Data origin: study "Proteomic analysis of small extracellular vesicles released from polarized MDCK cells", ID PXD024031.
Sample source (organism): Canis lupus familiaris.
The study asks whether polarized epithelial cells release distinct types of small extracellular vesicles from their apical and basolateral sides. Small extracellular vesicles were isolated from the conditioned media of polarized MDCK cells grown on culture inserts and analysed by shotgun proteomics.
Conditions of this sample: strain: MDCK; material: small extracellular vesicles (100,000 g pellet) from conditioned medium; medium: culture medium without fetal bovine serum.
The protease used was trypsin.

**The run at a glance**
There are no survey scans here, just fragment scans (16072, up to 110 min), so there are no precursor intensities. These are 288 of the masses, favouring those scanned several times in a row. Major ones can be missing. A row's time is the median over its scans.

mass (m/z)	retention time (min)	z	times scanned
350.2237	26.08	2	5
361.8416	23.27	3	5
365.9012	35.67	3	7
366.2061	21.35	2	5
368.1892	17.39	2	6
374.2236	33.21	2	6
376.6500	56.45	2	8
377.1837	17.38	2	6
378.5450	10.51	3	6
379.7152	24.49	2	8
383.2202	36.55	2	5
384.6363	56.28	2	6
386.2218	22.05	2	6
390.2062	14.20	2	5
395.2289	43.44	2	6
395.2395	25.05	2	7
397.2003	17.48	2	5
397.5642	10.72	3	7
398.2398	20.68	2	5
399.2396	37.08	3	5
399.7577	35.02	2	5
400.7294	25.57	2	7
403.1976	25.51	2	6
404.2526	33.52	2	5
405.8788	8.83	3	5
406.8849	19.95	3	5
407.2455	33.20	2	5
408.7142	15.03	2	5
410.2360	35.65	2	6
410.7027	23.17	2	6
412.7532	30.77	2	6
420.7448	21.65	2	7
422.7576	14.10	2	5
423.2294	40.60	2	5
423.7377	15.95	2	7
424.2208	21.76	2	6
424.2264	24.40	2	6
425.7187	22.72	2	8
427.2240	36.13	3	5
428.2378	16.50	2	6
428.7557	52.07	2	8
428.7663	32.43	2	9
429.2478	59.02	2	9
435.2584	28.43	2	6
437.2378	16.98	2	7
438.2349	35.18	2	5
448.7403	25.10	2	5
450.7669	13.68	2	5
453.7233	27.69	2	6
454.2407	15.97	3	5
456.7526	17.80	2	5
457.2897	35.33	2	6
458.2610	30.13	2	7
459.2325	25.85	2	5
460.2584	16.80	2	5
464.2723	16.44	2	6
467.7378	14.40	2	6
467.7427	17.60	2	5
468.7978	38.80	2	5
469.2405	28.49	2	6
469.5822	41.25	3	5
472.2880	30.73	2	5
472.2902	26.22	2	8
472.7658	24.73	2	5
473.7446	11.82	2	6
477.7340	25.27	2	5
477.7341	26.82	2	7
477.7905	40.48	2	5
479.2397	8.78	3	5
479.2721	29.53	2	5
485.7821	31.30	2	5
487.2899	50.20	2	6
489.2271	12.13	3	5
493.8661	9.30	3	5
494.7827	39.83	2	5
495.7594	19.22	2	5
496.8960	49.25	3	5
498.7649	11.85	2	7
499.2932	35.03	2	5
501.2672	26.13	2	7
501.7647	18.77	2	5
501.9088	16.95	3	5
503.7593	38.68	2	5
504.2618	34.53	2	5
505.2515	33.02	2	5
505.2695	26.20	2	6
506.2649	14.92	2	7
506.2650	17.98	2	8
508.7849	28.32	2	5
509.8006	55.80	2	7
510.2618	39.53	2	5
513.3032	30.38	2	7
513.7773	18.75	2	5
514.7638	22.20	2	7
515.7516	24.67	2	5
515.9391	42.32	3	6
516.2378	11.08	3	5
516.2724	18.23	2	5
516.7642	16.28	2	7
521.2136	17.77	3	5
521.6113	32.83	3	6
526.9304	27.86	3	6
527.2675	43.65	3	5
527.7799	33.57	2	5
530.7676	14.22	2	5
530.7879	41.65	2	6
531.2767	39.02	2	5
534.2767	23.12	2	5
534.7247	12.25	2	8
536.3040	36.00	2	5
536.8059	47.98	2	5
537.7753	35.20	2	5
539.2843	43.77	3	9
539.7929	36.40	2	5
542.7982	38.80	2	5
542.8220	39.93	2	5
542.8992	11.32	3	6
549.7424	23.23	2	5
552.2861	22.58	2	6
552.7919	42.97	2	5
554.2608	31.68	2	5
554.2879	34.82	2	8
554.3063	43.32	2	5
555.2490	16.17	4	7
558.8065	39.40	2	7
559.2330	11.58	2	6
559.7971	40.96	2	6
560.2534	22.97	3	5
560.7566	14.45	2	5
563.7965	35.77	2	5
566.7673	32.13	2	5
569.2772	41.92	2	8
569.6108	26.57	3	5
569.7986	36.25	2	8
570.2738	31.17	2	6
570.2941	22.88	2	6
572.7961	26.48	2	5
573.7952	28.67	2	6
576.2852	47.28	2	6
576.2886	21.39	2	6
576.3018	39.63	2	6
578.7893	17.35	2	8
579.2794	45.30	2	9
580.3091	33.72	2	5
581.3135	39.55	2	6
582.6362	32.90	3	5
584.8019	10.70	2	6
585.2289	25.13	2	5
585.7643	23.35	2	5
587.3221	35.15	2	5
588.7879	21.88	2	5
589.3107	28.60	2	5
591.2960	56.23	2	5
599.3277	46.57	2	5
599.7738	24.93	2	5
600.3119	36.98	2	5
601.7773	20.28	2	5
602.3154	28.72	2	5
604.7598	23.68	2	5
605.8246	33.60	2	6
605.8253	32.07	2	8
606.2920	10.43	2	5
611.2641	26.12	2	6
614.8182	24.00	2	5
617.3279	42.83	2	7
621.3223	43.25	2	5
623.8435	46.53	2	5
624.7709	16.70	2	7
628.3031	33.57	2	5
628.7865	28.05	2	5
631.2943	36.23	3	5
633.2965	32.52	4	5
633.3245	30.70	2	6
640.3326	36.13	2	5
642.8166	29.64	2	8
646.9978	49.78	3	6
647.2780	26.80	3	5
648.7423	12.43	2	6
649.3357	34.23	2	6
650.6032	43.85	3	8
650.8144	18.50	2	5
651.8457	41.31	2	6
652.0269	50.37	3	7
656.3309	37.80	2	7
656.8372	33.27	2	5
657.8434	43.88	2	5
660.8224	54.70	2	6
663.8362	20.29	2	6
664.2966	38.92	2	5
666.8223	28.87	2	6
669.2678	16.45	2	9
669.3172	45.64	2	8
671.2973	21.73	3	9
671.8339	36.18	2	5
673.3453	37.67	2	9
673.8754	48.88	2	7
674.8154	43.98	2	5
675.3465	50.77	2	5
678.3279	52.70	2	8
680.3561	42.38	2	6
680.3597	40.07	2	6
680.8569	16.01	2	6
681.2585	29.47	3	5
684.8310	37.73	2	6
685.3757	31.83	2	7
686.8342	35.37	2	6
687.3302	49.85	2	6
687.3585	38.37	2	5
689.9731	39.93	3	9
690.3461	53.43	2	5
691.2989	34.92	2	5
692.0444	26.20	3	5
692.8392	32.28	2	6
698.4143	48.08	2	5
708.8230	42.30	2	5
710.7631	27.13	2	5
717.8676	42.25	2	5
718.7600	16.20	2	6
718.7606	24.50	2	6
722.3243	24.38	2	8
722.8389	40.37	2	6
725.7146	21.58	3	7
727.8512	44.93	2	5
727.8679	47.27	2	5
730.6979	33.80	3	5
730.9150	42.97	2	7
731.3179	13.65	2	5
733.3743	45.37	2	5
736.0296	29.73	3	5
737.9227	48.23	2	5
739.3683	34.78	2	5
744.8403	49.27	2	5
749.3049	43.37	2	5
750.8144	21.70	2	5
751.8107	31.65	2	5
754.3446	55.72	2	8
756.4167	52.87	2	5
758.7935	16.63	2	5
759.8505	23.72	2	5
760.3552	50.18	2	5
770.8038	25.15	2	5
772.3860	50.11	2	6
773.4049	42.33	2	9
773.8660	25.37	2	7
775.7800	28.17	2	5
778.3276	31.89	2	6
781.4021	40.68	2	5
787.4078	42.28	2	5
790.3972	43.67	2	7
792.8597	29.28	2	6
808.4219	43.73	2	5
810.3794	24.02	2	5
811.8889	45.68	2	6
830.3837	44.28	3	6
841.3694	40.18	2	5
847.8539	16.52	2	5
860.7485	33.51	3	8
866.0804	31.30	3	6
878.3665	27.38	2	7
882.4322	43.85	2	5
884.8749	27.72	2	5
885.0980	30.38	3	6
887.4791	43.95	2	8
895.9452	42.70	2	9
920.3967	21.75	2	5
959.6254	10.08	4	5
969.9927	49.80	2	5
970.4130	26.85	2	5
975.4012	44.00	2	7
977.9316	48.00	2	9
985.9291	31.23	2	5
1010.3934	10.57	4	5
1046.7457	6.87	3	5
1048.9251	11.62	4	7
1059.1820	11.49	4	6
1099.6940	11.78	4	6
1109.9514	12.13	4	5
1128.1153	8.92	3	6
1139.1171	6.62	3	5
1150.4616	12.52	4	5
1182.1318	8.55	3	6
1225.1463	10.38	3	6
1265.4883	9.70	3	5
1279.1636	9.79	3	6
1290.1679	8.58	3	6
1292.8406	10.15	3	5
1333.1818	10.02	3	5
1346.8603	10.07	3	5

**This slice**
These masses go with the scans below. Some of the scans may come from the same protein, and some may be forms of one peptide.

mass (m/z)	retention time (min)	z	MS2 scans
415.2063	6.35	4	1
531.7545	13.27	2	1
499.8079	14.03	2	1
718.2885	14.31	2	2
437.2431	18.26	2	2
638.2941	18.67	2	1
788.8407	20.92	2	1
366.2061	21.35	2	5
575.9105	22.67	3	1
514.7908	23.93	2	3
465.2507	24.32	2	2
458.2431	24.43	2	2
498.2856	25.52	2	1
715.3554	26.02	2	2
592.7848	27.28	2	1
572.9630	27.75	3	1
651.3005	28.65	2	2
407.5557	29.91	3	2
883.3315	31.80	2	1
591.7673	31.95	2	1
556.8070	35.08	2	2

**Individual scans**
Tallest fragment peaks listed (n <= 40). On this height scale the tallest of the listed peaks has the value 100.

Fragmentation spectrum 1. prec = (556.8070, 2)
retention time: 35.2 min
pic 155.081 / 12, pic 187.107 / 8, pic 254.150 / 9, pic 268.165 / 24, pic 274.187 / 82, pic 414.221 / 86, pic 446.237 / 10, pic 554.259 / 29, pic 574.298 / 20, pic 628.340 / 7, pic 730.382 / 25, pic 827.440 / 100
Proposed peptides:
  VSVPGVQGDVR | 99%
From: AHNAK nucleoprotein (AHNAK, A0A8C0MJ24)
Explained peaks:
- 155.081: int(PG)
- 187.107: b2
- 254.150: int(VPG)
- 268.165: b3-H2O
- 274.187: y2
- 414.221: y8++
- 446.237: y4
- 554.259: int(PGVQGD)
- 574.298: y5
- 730.382: y7
- 827.440: y8

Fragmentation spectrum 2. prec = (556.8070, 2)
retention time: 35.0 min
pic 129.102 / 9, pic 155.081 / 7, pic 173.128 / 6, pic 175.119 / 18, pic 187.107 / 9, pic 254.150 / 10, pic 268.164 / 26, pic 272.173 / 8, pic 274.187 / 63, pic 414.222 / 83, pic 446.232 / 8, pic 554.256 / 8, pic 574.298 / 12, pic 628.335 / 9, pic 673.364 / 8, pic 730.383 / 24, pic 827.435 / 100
Same precursor as scan 1 and at about the same time. The peaks in common include that scan's b2, y2, y4, y5, y7, y8 and y8++.
Proposed peptides:
  VSVPGVQGDVR | 99%
From: AHNAK nucleoprotein (AHNAK, A0A8C0MJ24)
Explained peaks:
- 155.081: int(PG)
- 175.119: y1
- 187.107: b2
- 254.150: int(VPG)
- 268.164: b3-H2O
- 274.187: y2
- 414.222: y8++
- 446.232: y4
- 554.256: int(PGVQGD)
- 574.298: y5
- 673.364: y6
- 730.383: y7
- 827.435: y8

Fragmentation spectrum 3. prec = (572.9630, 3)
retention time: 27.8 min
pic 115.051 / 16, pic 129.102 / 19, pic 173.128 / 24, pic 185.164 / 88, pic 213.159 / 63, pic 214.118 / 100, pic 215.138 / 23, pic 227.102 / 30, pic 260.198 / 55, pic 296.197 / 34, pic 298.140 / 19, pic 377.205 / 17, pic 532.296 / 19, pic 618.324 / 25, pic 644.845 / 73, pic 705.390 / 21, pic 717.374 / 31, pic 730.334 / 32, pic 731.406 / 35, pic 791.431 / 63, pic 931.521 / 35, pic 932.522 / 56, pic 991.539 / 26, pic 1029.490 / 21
Proposed peptides:
  GGVAGSPEASISGSKGDLK | 90%
From: AHNAK nucleoprotein (AHNAK, A0A8C0MJ24)
Explained peaks:
- 115.051: b2
- 129.102: y1-H2O
- 214.118: b3
- 260.198: y2
- 298.140: int(PEA)
- 644.845: y13++
- 791.431: y8
- 991.539: y10

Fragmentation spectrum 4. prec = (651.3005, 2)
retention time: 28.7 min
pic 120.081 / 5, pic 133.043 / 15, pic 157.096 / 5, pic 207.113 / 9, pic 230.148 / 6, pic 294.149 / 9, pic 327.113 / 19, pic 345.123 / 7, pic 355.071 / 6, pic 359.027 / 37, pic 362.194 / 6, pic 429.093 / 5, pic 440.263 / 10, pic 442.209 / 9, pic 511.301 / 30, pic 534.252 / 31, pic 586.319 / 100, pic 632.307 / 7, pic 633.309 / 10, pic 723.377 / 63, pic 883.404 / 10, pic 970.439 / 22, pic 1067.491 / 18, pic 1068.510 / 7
Proposed peptides:
  FSPSC[Carbamidomethyl]PDAPAPR | 99%
From: Uncharacterized protein (A0A8C0P6G7)
Explained peaks:
- 120.081: imm. F
- 133.043: imm. C(cam)
- 207.113: a2
- 327.113: int(PSC[Carbamidomethyl]-H2O)
- 345.123: int(PSC[Carbamidomethyl])
- 362.194: y7++
- 440.263: y4
- 442.209: y8++
- 511.301: y5
- 534.252: y10++
- 723.377: y7
- 883.404: y8
- 970.439: y9
- 1067.491: y10

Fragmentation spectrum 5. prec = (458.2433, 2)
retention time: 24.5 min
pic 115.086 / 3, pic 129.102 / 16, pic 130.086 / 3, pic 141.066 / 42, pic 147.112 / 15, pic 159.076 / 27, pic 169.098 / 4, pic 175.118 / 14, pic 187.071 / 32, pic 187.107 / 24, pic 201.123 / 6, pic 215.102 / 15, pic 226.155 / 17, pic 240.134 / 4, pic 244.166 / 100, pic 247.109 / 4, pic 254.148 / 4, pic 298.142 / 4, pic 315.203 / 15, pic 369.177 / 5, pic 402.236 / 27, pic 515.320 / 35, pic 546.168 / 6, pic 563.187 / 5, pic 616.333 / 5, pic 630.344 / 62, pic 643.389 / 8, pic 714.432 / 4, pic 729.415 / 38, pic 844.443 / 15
Proposed peptides:
  ADVDISAPK | 98%
From: AHNAK nucleoprotein (AHNAK, A0A8C0MJ24)
Explained peaks:
- 129.102: y1-H2O
- 130.086: y1-NH3
- 147.112: y1
- 159.076: a2
- 169.098: int(AP)
- 187.071: b2
- 187.107: int(DV-CO)
- 201.123: int(IS)
- 215.102: int(DV)
- 226.155: y2-H2O
- 244.166: y2
- 315.203: y3
- 402.236: y4
- 515.320: y5
- 630.344: y6
- 729.415: y7
- 844.443: y8

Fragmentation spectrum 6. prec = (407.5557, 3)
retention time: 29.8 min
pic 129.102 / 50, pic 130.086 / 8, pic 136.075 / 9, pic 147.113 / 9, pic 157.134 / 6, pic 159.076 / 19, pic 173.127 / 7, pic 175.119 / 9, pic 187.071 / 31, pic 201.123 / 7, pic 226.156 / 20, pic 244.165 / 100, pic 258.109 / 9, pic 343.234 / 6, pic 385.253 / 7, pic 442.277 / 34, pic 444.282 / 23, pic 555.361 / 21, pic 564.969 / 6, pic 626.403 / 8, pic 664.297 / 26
Proposed peptides:
  AKGEYDITVPK | 99%
From: AHNAK nucleoprotein (AHNAK, A0A8C0MJ24)
Explained peaks:
- 129.102: y1-H2O
- 130.086: y1-NH3
- 136.075: imm. Y
- 147.113: y1
- 159.076: int(GE-CO)
- 173.127: int(TV-CO)
- 187.071: int(GE)
- 201.123: int(TV)
- 226.156: y2-H2O
- 244.165: y2
- 343.234: y3
- 444.282: y4
- 664.297: b6

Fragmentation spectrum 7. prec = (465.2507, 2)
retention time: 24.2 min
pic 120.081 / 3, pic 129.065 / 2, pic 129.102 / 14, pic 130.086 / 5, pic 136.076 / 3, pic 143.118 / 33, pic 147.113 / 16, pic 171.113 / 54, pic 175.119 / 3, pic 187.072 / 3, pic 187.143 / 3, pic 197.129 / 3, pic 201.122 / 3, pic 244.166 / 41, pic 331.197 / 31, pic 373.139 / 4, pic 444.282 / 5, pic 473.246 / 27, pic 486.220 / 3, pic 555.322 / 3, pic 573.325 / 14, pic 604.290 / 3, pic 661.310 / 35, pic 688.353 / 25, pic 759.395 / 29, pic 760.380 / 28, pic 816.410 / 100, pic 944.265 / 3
Proposed peptides:
  LGADEISPK | 99%
From: Unconventional myosin-Ic (MYO1C, A0A8I3RXY6)
Explained peaks:
- 129.065: int(GA)
- 129.102: y1-H2O
- 130.086: y1-NH3
- 143.118: a2
- 147.113: y1
- 171.113: b2
- 187.072: int(AD)
- 201.122: int(IS)
- 244.166: y2
- 331.197: y3
- 373.139: int(GADE)
- 444.282: y4
- 486.220: b5
- 573.325: y5
- 688.353: y6
- 759.395: y7
- 816.410: y8

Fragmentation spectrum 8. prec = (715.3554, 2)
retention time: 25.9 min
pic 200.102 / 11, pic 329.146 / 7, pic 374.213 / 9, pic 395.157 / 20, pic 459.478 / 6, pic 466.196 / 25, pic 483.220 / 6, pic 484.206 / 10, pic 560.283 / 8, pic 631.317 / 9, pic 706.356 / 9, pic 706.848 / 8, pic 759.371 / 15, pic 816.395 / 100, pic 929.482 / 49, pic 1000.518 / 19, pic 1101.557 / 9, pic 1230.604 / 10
Proposed peptides:
  QAETALGGAAADAQR | 99%
From: Laminin subunit gamma-2 (Q867A2)
Explained peaks:
- 200.102: b2
- 329.146: b3
- 374.213: y3
- 483.220: b5-H2O
- 484.206: b5-NH3
- 560.283: y5
- 631.317: y6
- 706.356: precursor-H2O++
- 706.848: precursor-NH3++
- 759.371: y8
- 816.395: y9
- 929.482: y10
- 1000.518: y11
- 1101.557: y12
- 1230.604: y13

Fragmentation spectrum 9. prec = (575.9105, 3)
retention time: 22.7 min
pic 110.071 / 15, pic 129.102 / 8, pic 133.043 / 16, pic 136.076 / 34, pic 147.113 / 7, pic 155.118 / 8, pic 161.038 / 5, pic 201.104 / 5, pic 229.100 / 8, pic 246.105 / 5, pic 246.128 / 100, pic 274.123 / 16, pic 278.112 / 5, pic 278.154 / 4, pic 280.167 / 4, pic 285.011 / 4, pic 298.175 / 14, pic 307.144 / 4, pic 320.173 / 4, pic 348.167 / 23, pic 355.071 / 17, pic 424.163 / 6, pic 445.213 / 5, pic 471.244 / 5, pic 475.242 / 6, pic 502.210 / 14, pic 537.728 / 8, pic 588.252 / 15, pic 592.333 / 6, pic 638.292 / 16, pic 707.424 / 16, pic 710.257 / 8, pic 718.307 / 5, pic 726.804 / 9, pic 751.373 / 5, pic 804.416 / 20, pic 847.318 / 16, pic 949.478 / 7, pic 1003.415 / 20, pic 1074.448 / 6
Proposed peptides:
  C[Carbamidomethyl]IYNTAGVHC[Carbamidomethyl]DQC[Carbamidomethyl]K | 99%
From: Laminin subunit gamma-2 (Q867A2)
Explained peaks:
- 110.071: imm. H
- 129.102: y1-H2O
- 133.043: a1
- 136.076: imm. Y
- 147.113: y1
- 246.128: a2
- 274.123: b2
- 278.112: int(YN)
- 307.144: y2
- 424.163: y6++
- 502.210: y8++
- 537.728: y9++
- 588.252: y10++
- 710.257: y5
- 726.804: y12++
- 847.318: y6
- 1003.415: y8
- 1074.448: y9

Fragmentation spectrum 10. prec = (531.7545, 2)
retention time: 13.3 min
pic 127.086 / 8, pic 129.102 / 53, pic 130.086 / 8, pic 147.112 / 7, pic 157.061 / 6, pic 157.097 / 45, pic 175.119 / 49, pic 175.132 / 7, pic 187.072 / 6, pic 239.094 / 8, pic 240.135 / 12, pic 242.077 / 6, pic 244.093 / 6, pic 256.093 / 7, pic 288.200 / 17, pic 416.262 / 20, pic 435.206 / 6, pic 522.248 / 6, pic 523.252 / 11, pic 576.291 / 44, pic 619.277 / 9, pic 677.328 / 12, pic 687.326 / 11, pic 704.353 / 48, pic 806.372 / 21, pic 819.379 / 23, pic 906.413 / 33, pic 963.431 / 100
Proposed peptides:
  VGSDQC[Carbamidomethyl]QLR | 99%
From: CXADR Ig-like cell adhesion molecule (CXADR, A0A8C0MI81)
Explained peaks:
- 129.102: a2
- 157.097: b2
- 175.119: y1
- 244.093: int(DQ)
- 288.200: y2
- 416.262: y3
- 576.291: y4
- 687.326: y5-NH3
- 704.353: y5
- 819.379: y6
- 906.413: y7
- 963.431: y8

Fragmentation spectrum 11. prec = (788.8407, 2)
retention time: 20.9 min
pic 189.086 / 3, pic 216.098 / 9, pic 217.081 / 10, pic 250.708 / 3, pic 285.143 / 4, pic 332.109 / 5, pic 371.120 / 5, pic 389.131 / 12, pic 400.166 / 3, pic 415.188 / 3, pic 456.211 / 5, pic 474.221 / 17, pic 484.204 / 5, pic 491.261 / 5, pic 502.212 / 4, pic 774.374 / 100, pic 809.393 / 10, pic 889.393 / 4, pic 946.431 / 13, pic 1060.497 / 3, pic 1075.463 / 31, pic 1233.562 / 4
Proposed peptides:
  SEDGIEGDPGETQSR | 99%
From: AHNAK nucleoprotein (AHNAK, A0A8C0MJ24)
Explained peaks:
- 189.086: a2
- 216.098: int(QS)
- 217.081: b2
- 332.109: b3
- 371.120: b4-H2O
- 389.131: b4
- 474.221: a5
- 484.204: b5-H2O
- 491.261: y4
- 502.212: b5
- 774.374: y7
- 889.393: y8
- 946.431: y9
- 1075.463: y10

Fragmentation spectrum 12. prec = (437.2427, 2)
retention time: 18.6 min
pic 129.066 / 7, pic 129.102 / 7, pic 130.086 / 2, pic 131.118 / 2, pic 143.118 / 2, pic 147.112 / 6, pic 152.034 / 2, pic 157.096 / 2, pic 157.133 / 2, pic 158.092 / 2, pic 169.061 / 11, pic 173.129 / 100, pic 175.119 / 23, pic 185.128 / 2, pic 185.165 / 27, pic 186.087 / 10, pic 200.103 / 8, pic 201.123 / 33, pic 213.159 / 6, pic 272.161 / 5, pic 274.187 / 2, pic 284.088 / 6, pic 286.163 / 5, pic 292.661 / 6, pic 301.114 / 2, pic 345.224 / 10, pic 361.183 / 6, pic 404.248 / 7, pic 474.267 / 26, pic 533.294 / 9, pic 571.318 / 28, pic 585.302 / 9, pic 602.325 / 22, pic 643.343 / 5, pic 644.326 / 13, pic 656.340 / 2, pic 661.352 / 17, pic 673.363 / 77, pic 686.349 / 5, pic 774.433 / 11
Proposed peptides:
  SLAQEAVR | 99%
From: Laminin subunit gamma-2 (Q867A2)
Explained peaks:
- 157.133: int(LA-CO)
- 158.092: y1-NH3
- 173.129: a2
- 175.119: y1
- 185.128: int(LA)
- 200.103: int(AQ)
- 201.123: b2
- 272.161: b3
- 274.187: y2
- 292.661: y5-H2O++
- 345.224: y3
- 474.267: y4
- 585.302: y5-NH3
- 602.325: y5
- 656.340: y6-NH3
- 673.363: y6
Probable second peptide in the scan: GQDPLADR (2+, m/z 436.22): b2 186.087, b3 301.114, y3 361.183, y5 571.318, y6 686.349

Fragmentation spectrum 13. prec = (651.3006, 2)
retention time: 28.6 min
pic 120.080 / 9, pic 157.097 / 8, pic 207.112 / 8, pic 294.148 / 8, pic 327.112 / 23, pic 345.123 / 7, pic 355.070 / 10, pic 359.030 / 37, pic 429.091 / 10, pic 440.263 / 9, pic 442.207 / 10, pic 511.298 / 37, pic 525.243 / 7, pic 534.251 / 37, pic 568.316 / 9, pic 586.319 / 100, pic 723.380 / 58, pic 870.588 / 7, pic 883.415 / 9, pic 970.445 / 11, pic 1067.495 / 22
Same precursor as scan 4 and at about the same time. Shared peaks include that scan's y4, y5, y7, y8, y8++, y9, y10 and y10++.
Proposed peptides:
  FSPSC[Carbamidomethyl]PDAPAPR | 99%
From: Uncharacterized protein (A0A8C0P6G7)
Explained peaks:
- 120.080: imm. F
- 207.112: a2
- 327.112: int(PSC[Carbamidomethyl]-H2O)
- 345.123: int(PSC[Carbamidomethyl])
- 440.263: y4
- 442.207: y8++
- 511.298: y5
- 525.243: y10-H2O++
- 534.251: y10++
- 723.380: y7
- 883.415: y8
- 970.445: y9
- 1067.495: y10

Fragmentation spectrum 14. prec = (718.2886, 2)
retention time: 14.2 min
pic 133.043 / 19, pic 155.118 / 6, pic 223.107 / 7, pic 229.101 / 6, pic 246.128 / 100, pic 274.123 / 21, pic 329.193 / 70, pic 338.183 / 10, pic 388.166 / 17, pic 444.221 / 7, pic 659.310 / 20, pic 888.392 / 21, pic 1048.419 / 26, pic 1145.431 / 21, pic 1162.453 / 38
Proposed peptides:
  C[Carbamidomethyl]LNC[Carbamidomethyl]NDNTDGPR | 99%
From: Laminin subunit gamma-2 (Q867A2)
Explained peaks:
- 133.043: a1
- 246.128: a2
- 274.123: b2
- 329.193: y3
- 388.166: b3
- 444.221: y4
- 659.310: y6
- 888.392: y8
- 1048.419: y9
- 1145.431: y10-NH3
- 1162.453: y10

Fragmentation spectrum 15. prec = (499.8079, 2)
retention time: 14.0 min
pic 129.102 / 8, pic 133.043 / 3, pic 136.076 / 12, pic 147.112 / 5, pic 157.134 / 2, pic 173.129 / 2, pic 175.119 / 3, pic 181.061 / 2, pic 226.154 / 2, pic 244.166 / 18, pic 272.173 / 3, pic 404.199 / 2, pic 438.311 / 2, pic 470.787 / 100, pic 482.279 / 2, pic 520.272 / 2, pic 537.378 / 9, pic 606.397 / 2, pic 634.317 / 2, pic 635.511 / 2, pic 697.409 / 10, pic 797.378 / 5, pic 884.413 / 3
Proposed peptides: no peptide assigned

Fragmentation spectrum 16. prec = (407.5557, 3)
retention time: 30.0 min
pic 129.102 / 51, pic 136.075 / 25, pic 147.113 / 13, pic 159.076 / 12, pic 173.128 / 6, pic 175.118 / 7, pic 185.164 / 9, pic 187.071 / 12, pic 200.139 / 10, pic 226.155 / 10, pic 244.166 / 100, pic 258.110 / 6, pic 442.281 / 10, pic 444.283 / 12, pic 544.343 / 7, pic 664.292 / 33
Same precursor as scan 6 and at about the same time. Recurring here: that scan's b6, y1, y2 and y4.
Proposed peptides:
  AKGEYDITVPK | 99%
From: AHNAK nucleoprotein (AHNAK, A0A8C0MJ24)
Explained peaks:
- 129.102: y1-H2O
- 136.075: imm. Y
- 147.113: y1
- 159.076: int(GE-CO)
- 187.071: int(GE)
- 200.139: b2
- 226.155: y2-H2O
- 244.166: y2
- 444.283: y4
- 664.292: b6

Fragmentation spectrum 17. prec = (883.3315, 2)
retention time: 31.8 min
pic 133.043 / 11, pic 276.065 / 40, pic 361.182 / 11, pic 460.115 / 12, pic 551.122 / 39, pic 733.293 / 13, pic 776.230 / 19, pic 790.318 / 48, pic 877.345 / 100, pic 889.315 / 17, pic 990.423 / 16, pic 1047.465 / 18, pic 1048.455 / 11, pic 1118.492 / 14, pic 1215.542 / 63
Proposed peptides:
  C[Carbamidomethyl]DC[Carbamidomethyl]DPAGISGPC[Carbamidomethyl]DEGR | 99%
From: Laminin subunit gamma-2 (Q867A2)
Explained peaks:
- 133.043: a1
- 276.065: b2
- 361.182: y3
- 551.122: b4
- 733.293: y6
- 776.230: b7
- 790.318: y7
- 877.345: y8
- 889.315: b8
- 990.423: y9
- 1118.492: y11
- 1215.542: y12

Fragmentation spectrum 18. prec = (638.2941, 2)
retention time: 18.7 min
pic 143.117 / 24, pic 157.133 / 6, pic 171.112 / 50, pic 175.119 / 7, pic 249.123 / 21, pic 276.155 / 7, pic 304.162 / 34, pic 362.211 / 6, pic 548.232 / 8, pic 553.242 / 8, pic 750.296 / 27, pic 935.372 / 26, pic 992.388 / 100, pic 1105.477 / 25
Proposed peptides:
  VAIGGQSDEDER | 99%
From: aldehyde dehydrogenase [NAD(P)(+)] (ALDH3B1, A0A8I3N6Z5)
Explained peaks:
- 143.117: a2
- 171.112: b2
- 175.119: y1
- 304.162: y2
- 548.232: y4
- 553.242: y10++
- 750.296: y6
- 935.372: y8
- 992.388: y9
- 1105.477: y10

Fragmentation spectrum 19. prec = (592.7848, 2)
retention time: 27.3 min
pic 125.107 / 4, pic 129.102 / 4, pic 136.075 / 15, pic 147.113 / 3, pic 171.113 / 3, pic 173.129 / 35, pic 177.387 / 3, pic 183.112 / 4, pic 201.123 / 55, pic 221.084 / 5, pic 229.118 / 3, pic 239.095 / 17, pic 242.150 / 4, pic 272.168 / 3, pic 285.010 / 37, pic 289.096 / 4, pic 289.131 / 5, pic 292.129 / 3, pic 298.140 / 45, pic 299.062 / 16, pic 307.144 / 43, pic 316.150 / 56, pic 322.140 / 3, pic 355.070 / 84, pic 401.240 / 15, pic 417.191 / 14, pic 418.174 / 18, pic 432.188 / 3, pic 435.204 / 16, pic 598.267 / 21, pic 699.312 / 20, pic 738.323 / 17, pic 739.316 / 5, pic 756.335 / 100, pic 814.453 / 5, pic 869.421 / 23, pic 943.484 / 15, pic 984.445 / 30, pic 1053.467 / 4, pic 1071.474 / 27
Proposed peptides:
  LSDIGTYQC[Carbamidomethyl]K | 99%
From: CXADR Ig-like cell adhesion molecule (CXADR, A0A8C0MI81)
Explained peaks:
- 129.102: y1-H2O
- 136.075: imm. Y
- 147.113: y1
- 171.113: int(IG)
- 173.129: a2
- 183.112: b2-H2O
- 201.123: b2
- 229.118: int(DI)
- 289.096: int(QC[Carbamidomethyl])
- 289.131: y2-H2O
- 292.129: int(YQ)
- 298.140: b3-H2O
- 307.144: y2
- 316.150: b3
- 322.140: int(GTY)
- 417.191: y3-H2O
- 418.174: y3-NH3
- 435.204: y3
- 598.267: y4
- 699.312: y5
- 738.323: y6-H2O
- 739.316: y6-NH3
- 756.335: y6
- 869.421: y7
- 984.445: y8
- 1053.467: y9-H2O
- 1071.474: y9

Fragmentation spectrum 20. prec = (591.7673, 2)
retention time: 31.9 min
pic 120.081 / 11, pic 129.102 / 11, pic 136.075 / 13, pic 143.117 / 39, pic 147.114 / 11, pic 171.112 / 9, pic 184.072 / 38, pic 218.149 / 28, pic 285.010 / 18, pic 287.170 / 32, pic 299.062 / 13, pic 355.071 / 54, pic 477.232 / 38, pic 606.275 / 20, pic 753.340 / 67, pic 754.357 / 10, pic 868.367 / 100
Proposed peptides:
  GSGLDFEGSDAK | 99%
From: AHNAK nucleoprotein (AHNAK, A0A8C0MJ24)
Explained peaks:
- 120.081: imm. F
- 129.102: y1-H2O
- 143.117: int(GL-CO)
- 147.114: y1
- 171.112: int(GL)
- 184.072: b3-H2O
- 218.149: y2
- 477.232: y5
- 606.275: y6
- 753.340: y7
- 868.367: y8

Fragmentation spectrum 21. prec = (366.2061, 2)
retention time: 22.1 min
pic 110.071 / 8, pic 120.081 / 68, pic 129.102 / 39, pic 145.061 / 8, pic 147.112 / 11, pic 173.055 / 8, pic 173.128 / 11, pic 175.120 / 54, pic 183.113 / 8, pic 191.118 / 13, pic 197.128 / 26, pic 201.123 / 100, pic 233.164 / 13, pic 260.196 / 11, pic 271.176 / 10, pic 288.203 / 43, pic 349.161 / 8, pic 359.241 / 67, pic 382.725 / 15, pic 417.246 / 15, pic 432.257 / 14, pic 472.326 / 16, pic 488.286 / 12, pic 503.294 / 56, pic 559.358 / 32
Proposed peptides:
  DGSLALR | 99%
From: PVR cell adhesion molecule (PVR, A0A8P0N7E0)
Explained peaks:
- 145.061: a2
- 173.055: b2
- 175.120: y1
- 271.176: y2-NH3
- 288.203: y2
- 359.241: y3
- 472.326: y4
- 559.358: y5

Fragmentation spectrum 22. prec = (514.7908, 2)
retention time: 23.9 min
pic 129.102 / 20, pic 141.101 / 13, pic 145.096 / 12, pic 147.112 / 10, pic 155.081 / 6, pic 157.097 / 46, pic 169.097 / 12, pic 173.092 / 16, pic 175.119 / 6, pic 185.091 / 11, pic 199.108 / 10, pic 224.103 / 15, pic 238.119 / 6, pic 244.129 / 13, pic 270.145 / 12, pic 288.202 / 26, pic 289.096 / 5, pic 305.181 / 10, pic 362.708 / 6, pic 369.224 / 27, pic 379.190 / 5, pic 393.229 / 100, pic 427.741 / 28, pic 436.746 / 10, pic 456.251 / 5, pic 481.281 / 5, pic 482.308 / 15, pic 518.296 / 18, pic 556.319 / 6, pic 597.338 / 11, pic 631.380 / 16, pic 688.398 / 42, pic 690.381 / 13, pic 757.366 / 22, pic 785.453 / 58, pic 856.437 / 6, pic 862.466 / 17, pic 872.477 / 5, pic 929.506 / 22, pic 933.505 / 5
Proposed peptides:
  VGSPGINVSAK | 99%
From: AHNAK nucleoprotein (AHNAK, A0A8C0MJ24)
Explained peaks:
- 129.102: a2
- 147.112: y1
- 155.081: int(PG)
- 157.097: b2
- 185.091: int(SP)
- 244.129: b3
- 305.181: y3
- 393.229: y8++
- 427.741: y9-H2O++
- 436.746: y9++
- 456.251: y10-H2O++
- 518.296: y5
- 631.380: y6
- 688.398: y7
- 785.453: y8
- 872.477: y9
- 929.506: y10
Probable second peptide in the scan: TAVC[Carbamidomethyl]DIPPR (2+, m/z 514.76): b2 173.092, y1 175.119, y3 369.224, y4 482.308, y5 597.338, y6 757.366, y7 856.437

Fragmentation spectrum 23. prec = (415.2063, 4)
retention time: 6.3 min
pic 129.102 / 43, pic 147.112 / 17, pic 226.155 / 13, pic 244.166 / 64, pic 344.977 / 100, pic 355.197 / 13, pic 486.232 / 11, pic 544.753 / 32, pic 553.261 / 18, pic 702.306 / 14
Proposed peptides:
  AREETDKEEQPTPK | 90%
From: La ribonucleoprotein (SSB, A0A8C0TUD6)
Explained peaks:
- 129.102: y1-H2O
- 147.112: y1
- 226.155: y2-H2O
- 244.166: y2
- 486.232: b4
- 702.306: b6

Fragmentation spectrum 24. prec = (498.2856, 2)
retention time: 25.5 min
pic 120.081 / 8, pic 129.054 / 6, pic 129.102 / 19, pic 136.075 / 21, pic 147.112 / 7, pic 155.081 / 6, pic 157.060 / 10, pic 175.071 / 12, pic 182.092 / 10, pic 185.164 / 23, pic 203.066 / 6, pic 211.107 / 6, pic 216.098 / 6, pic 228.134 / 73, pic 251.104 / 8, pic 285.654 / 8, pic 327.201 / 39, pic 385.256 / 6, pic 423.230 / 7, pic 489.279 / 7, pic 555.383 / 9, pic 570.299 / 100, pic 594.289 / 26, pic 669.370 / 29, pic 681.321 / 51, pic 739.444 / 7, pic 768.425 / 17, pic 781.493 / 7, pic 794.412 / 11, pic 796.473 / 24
Proposed peptides:
  LNVVPPSNR | 90%
From: CXADR Ig-like cell adhesion molecule (CXADR, A0A8C0MI81)
Explained peaks:
- 211.107: b2-NH3
- 228.134: b2
- 285.654: y5++
- 327.201: b3
- 489.279: precursor-H2O++
- 570.299: y5
- 669.370: y6

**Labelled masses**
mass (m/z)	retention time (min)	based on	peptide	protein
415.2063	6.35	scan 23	AREETDKEEQPTPK	SSB
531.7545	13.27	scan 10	VGSDQC[Carbamidomethyl]QLR	CXADR
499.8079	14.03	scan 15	no label	-
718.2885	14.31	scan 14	C[Carbamidomethyl]LNC[Carbamidomethyl]NDNTDGPR	Laminin subunit gamma-2 (Q867A2)
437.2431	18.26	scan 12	SLAQEAVR	Laminin subunit gamma-2 (Q867A2)
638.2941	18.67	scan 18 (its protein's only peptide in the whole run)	VAIGGQSDEDER	ALDH3B1 (rests on one peptide)
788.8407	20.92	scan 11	SEDGIEGDPGETQSR	AHNAK
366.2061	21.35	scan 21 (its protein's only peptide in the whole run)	DGSLALR	PVR (rests on one peptide)
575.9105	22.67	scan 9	C[Carbamidomethyl]IYNTAGVHC[Carbamidomethyl]DQC[Carbamidomethyl]K	Laminin subunit gamma-2 (Q867A2)
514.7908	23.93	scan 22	VGSPGINVSAK	AHNAK
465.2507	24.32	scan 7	LGADEISPK	MYO1C
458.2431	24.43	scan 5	ADVDISAPK	AHNAK
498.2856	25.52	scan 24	LNVVPPSNR	CXADR
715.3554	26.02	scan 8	QAETALGGAAADAQR	Laminin subunit gamma-2 (Q867A2)
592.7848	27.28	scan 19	LSDIGTYQC[Carbamidomethyl]K	CXADR
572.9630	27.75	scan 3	GGVAGSPEASISGSKGDLK	AHNAK
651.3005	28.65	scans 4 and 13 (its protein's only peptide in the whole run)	FSPSC[Carbamidomethyl]PDAPAPR	Uncharacterized protein (A0A8C0P6G7) (rests on one peptide)
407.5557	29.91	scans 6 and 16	AKGEYDITVPK	AHNAK
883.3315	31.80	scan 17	C[Carbamidomethyl]DC[Carbamidomethyl]DPAGISGPC[Carbamidomethyl]DEGR	Laminin subunit gamma-2 (Q867A2)
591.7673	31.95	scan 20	GSGLDFEGSDAK	AHNAK
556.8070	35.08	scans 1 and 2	VSVPGVQGDVR	AHNAK

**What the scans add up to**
- Scans 1, 2, 3, 5, 6, 11, 16, 20 and 22: 7 peptides of AHNAK nucleoprotein (AHNAK, A0A8C0MJ24). These scans cover residues 136-150, 255-265, 526-536, 831-841, 1024-1032, 5130-5141 and 5976-5994 of its 6134 residues.
- Scans 8, 9, 12, 14 and 17: 5 peptides of Laminin subunit gamma-2 (Q867A2). These scans cover residues 53-64, 139-154, 541-554, 757-764 and 995-1009 of its 1196 residues.
- Scans 10, 19 and 24: 3 peptides of CXADR Ig-like cell adhesion molecule (CXADR, A0A8C0MI81). These scans cover residues 112-121 and 218-235 of its 365 residues.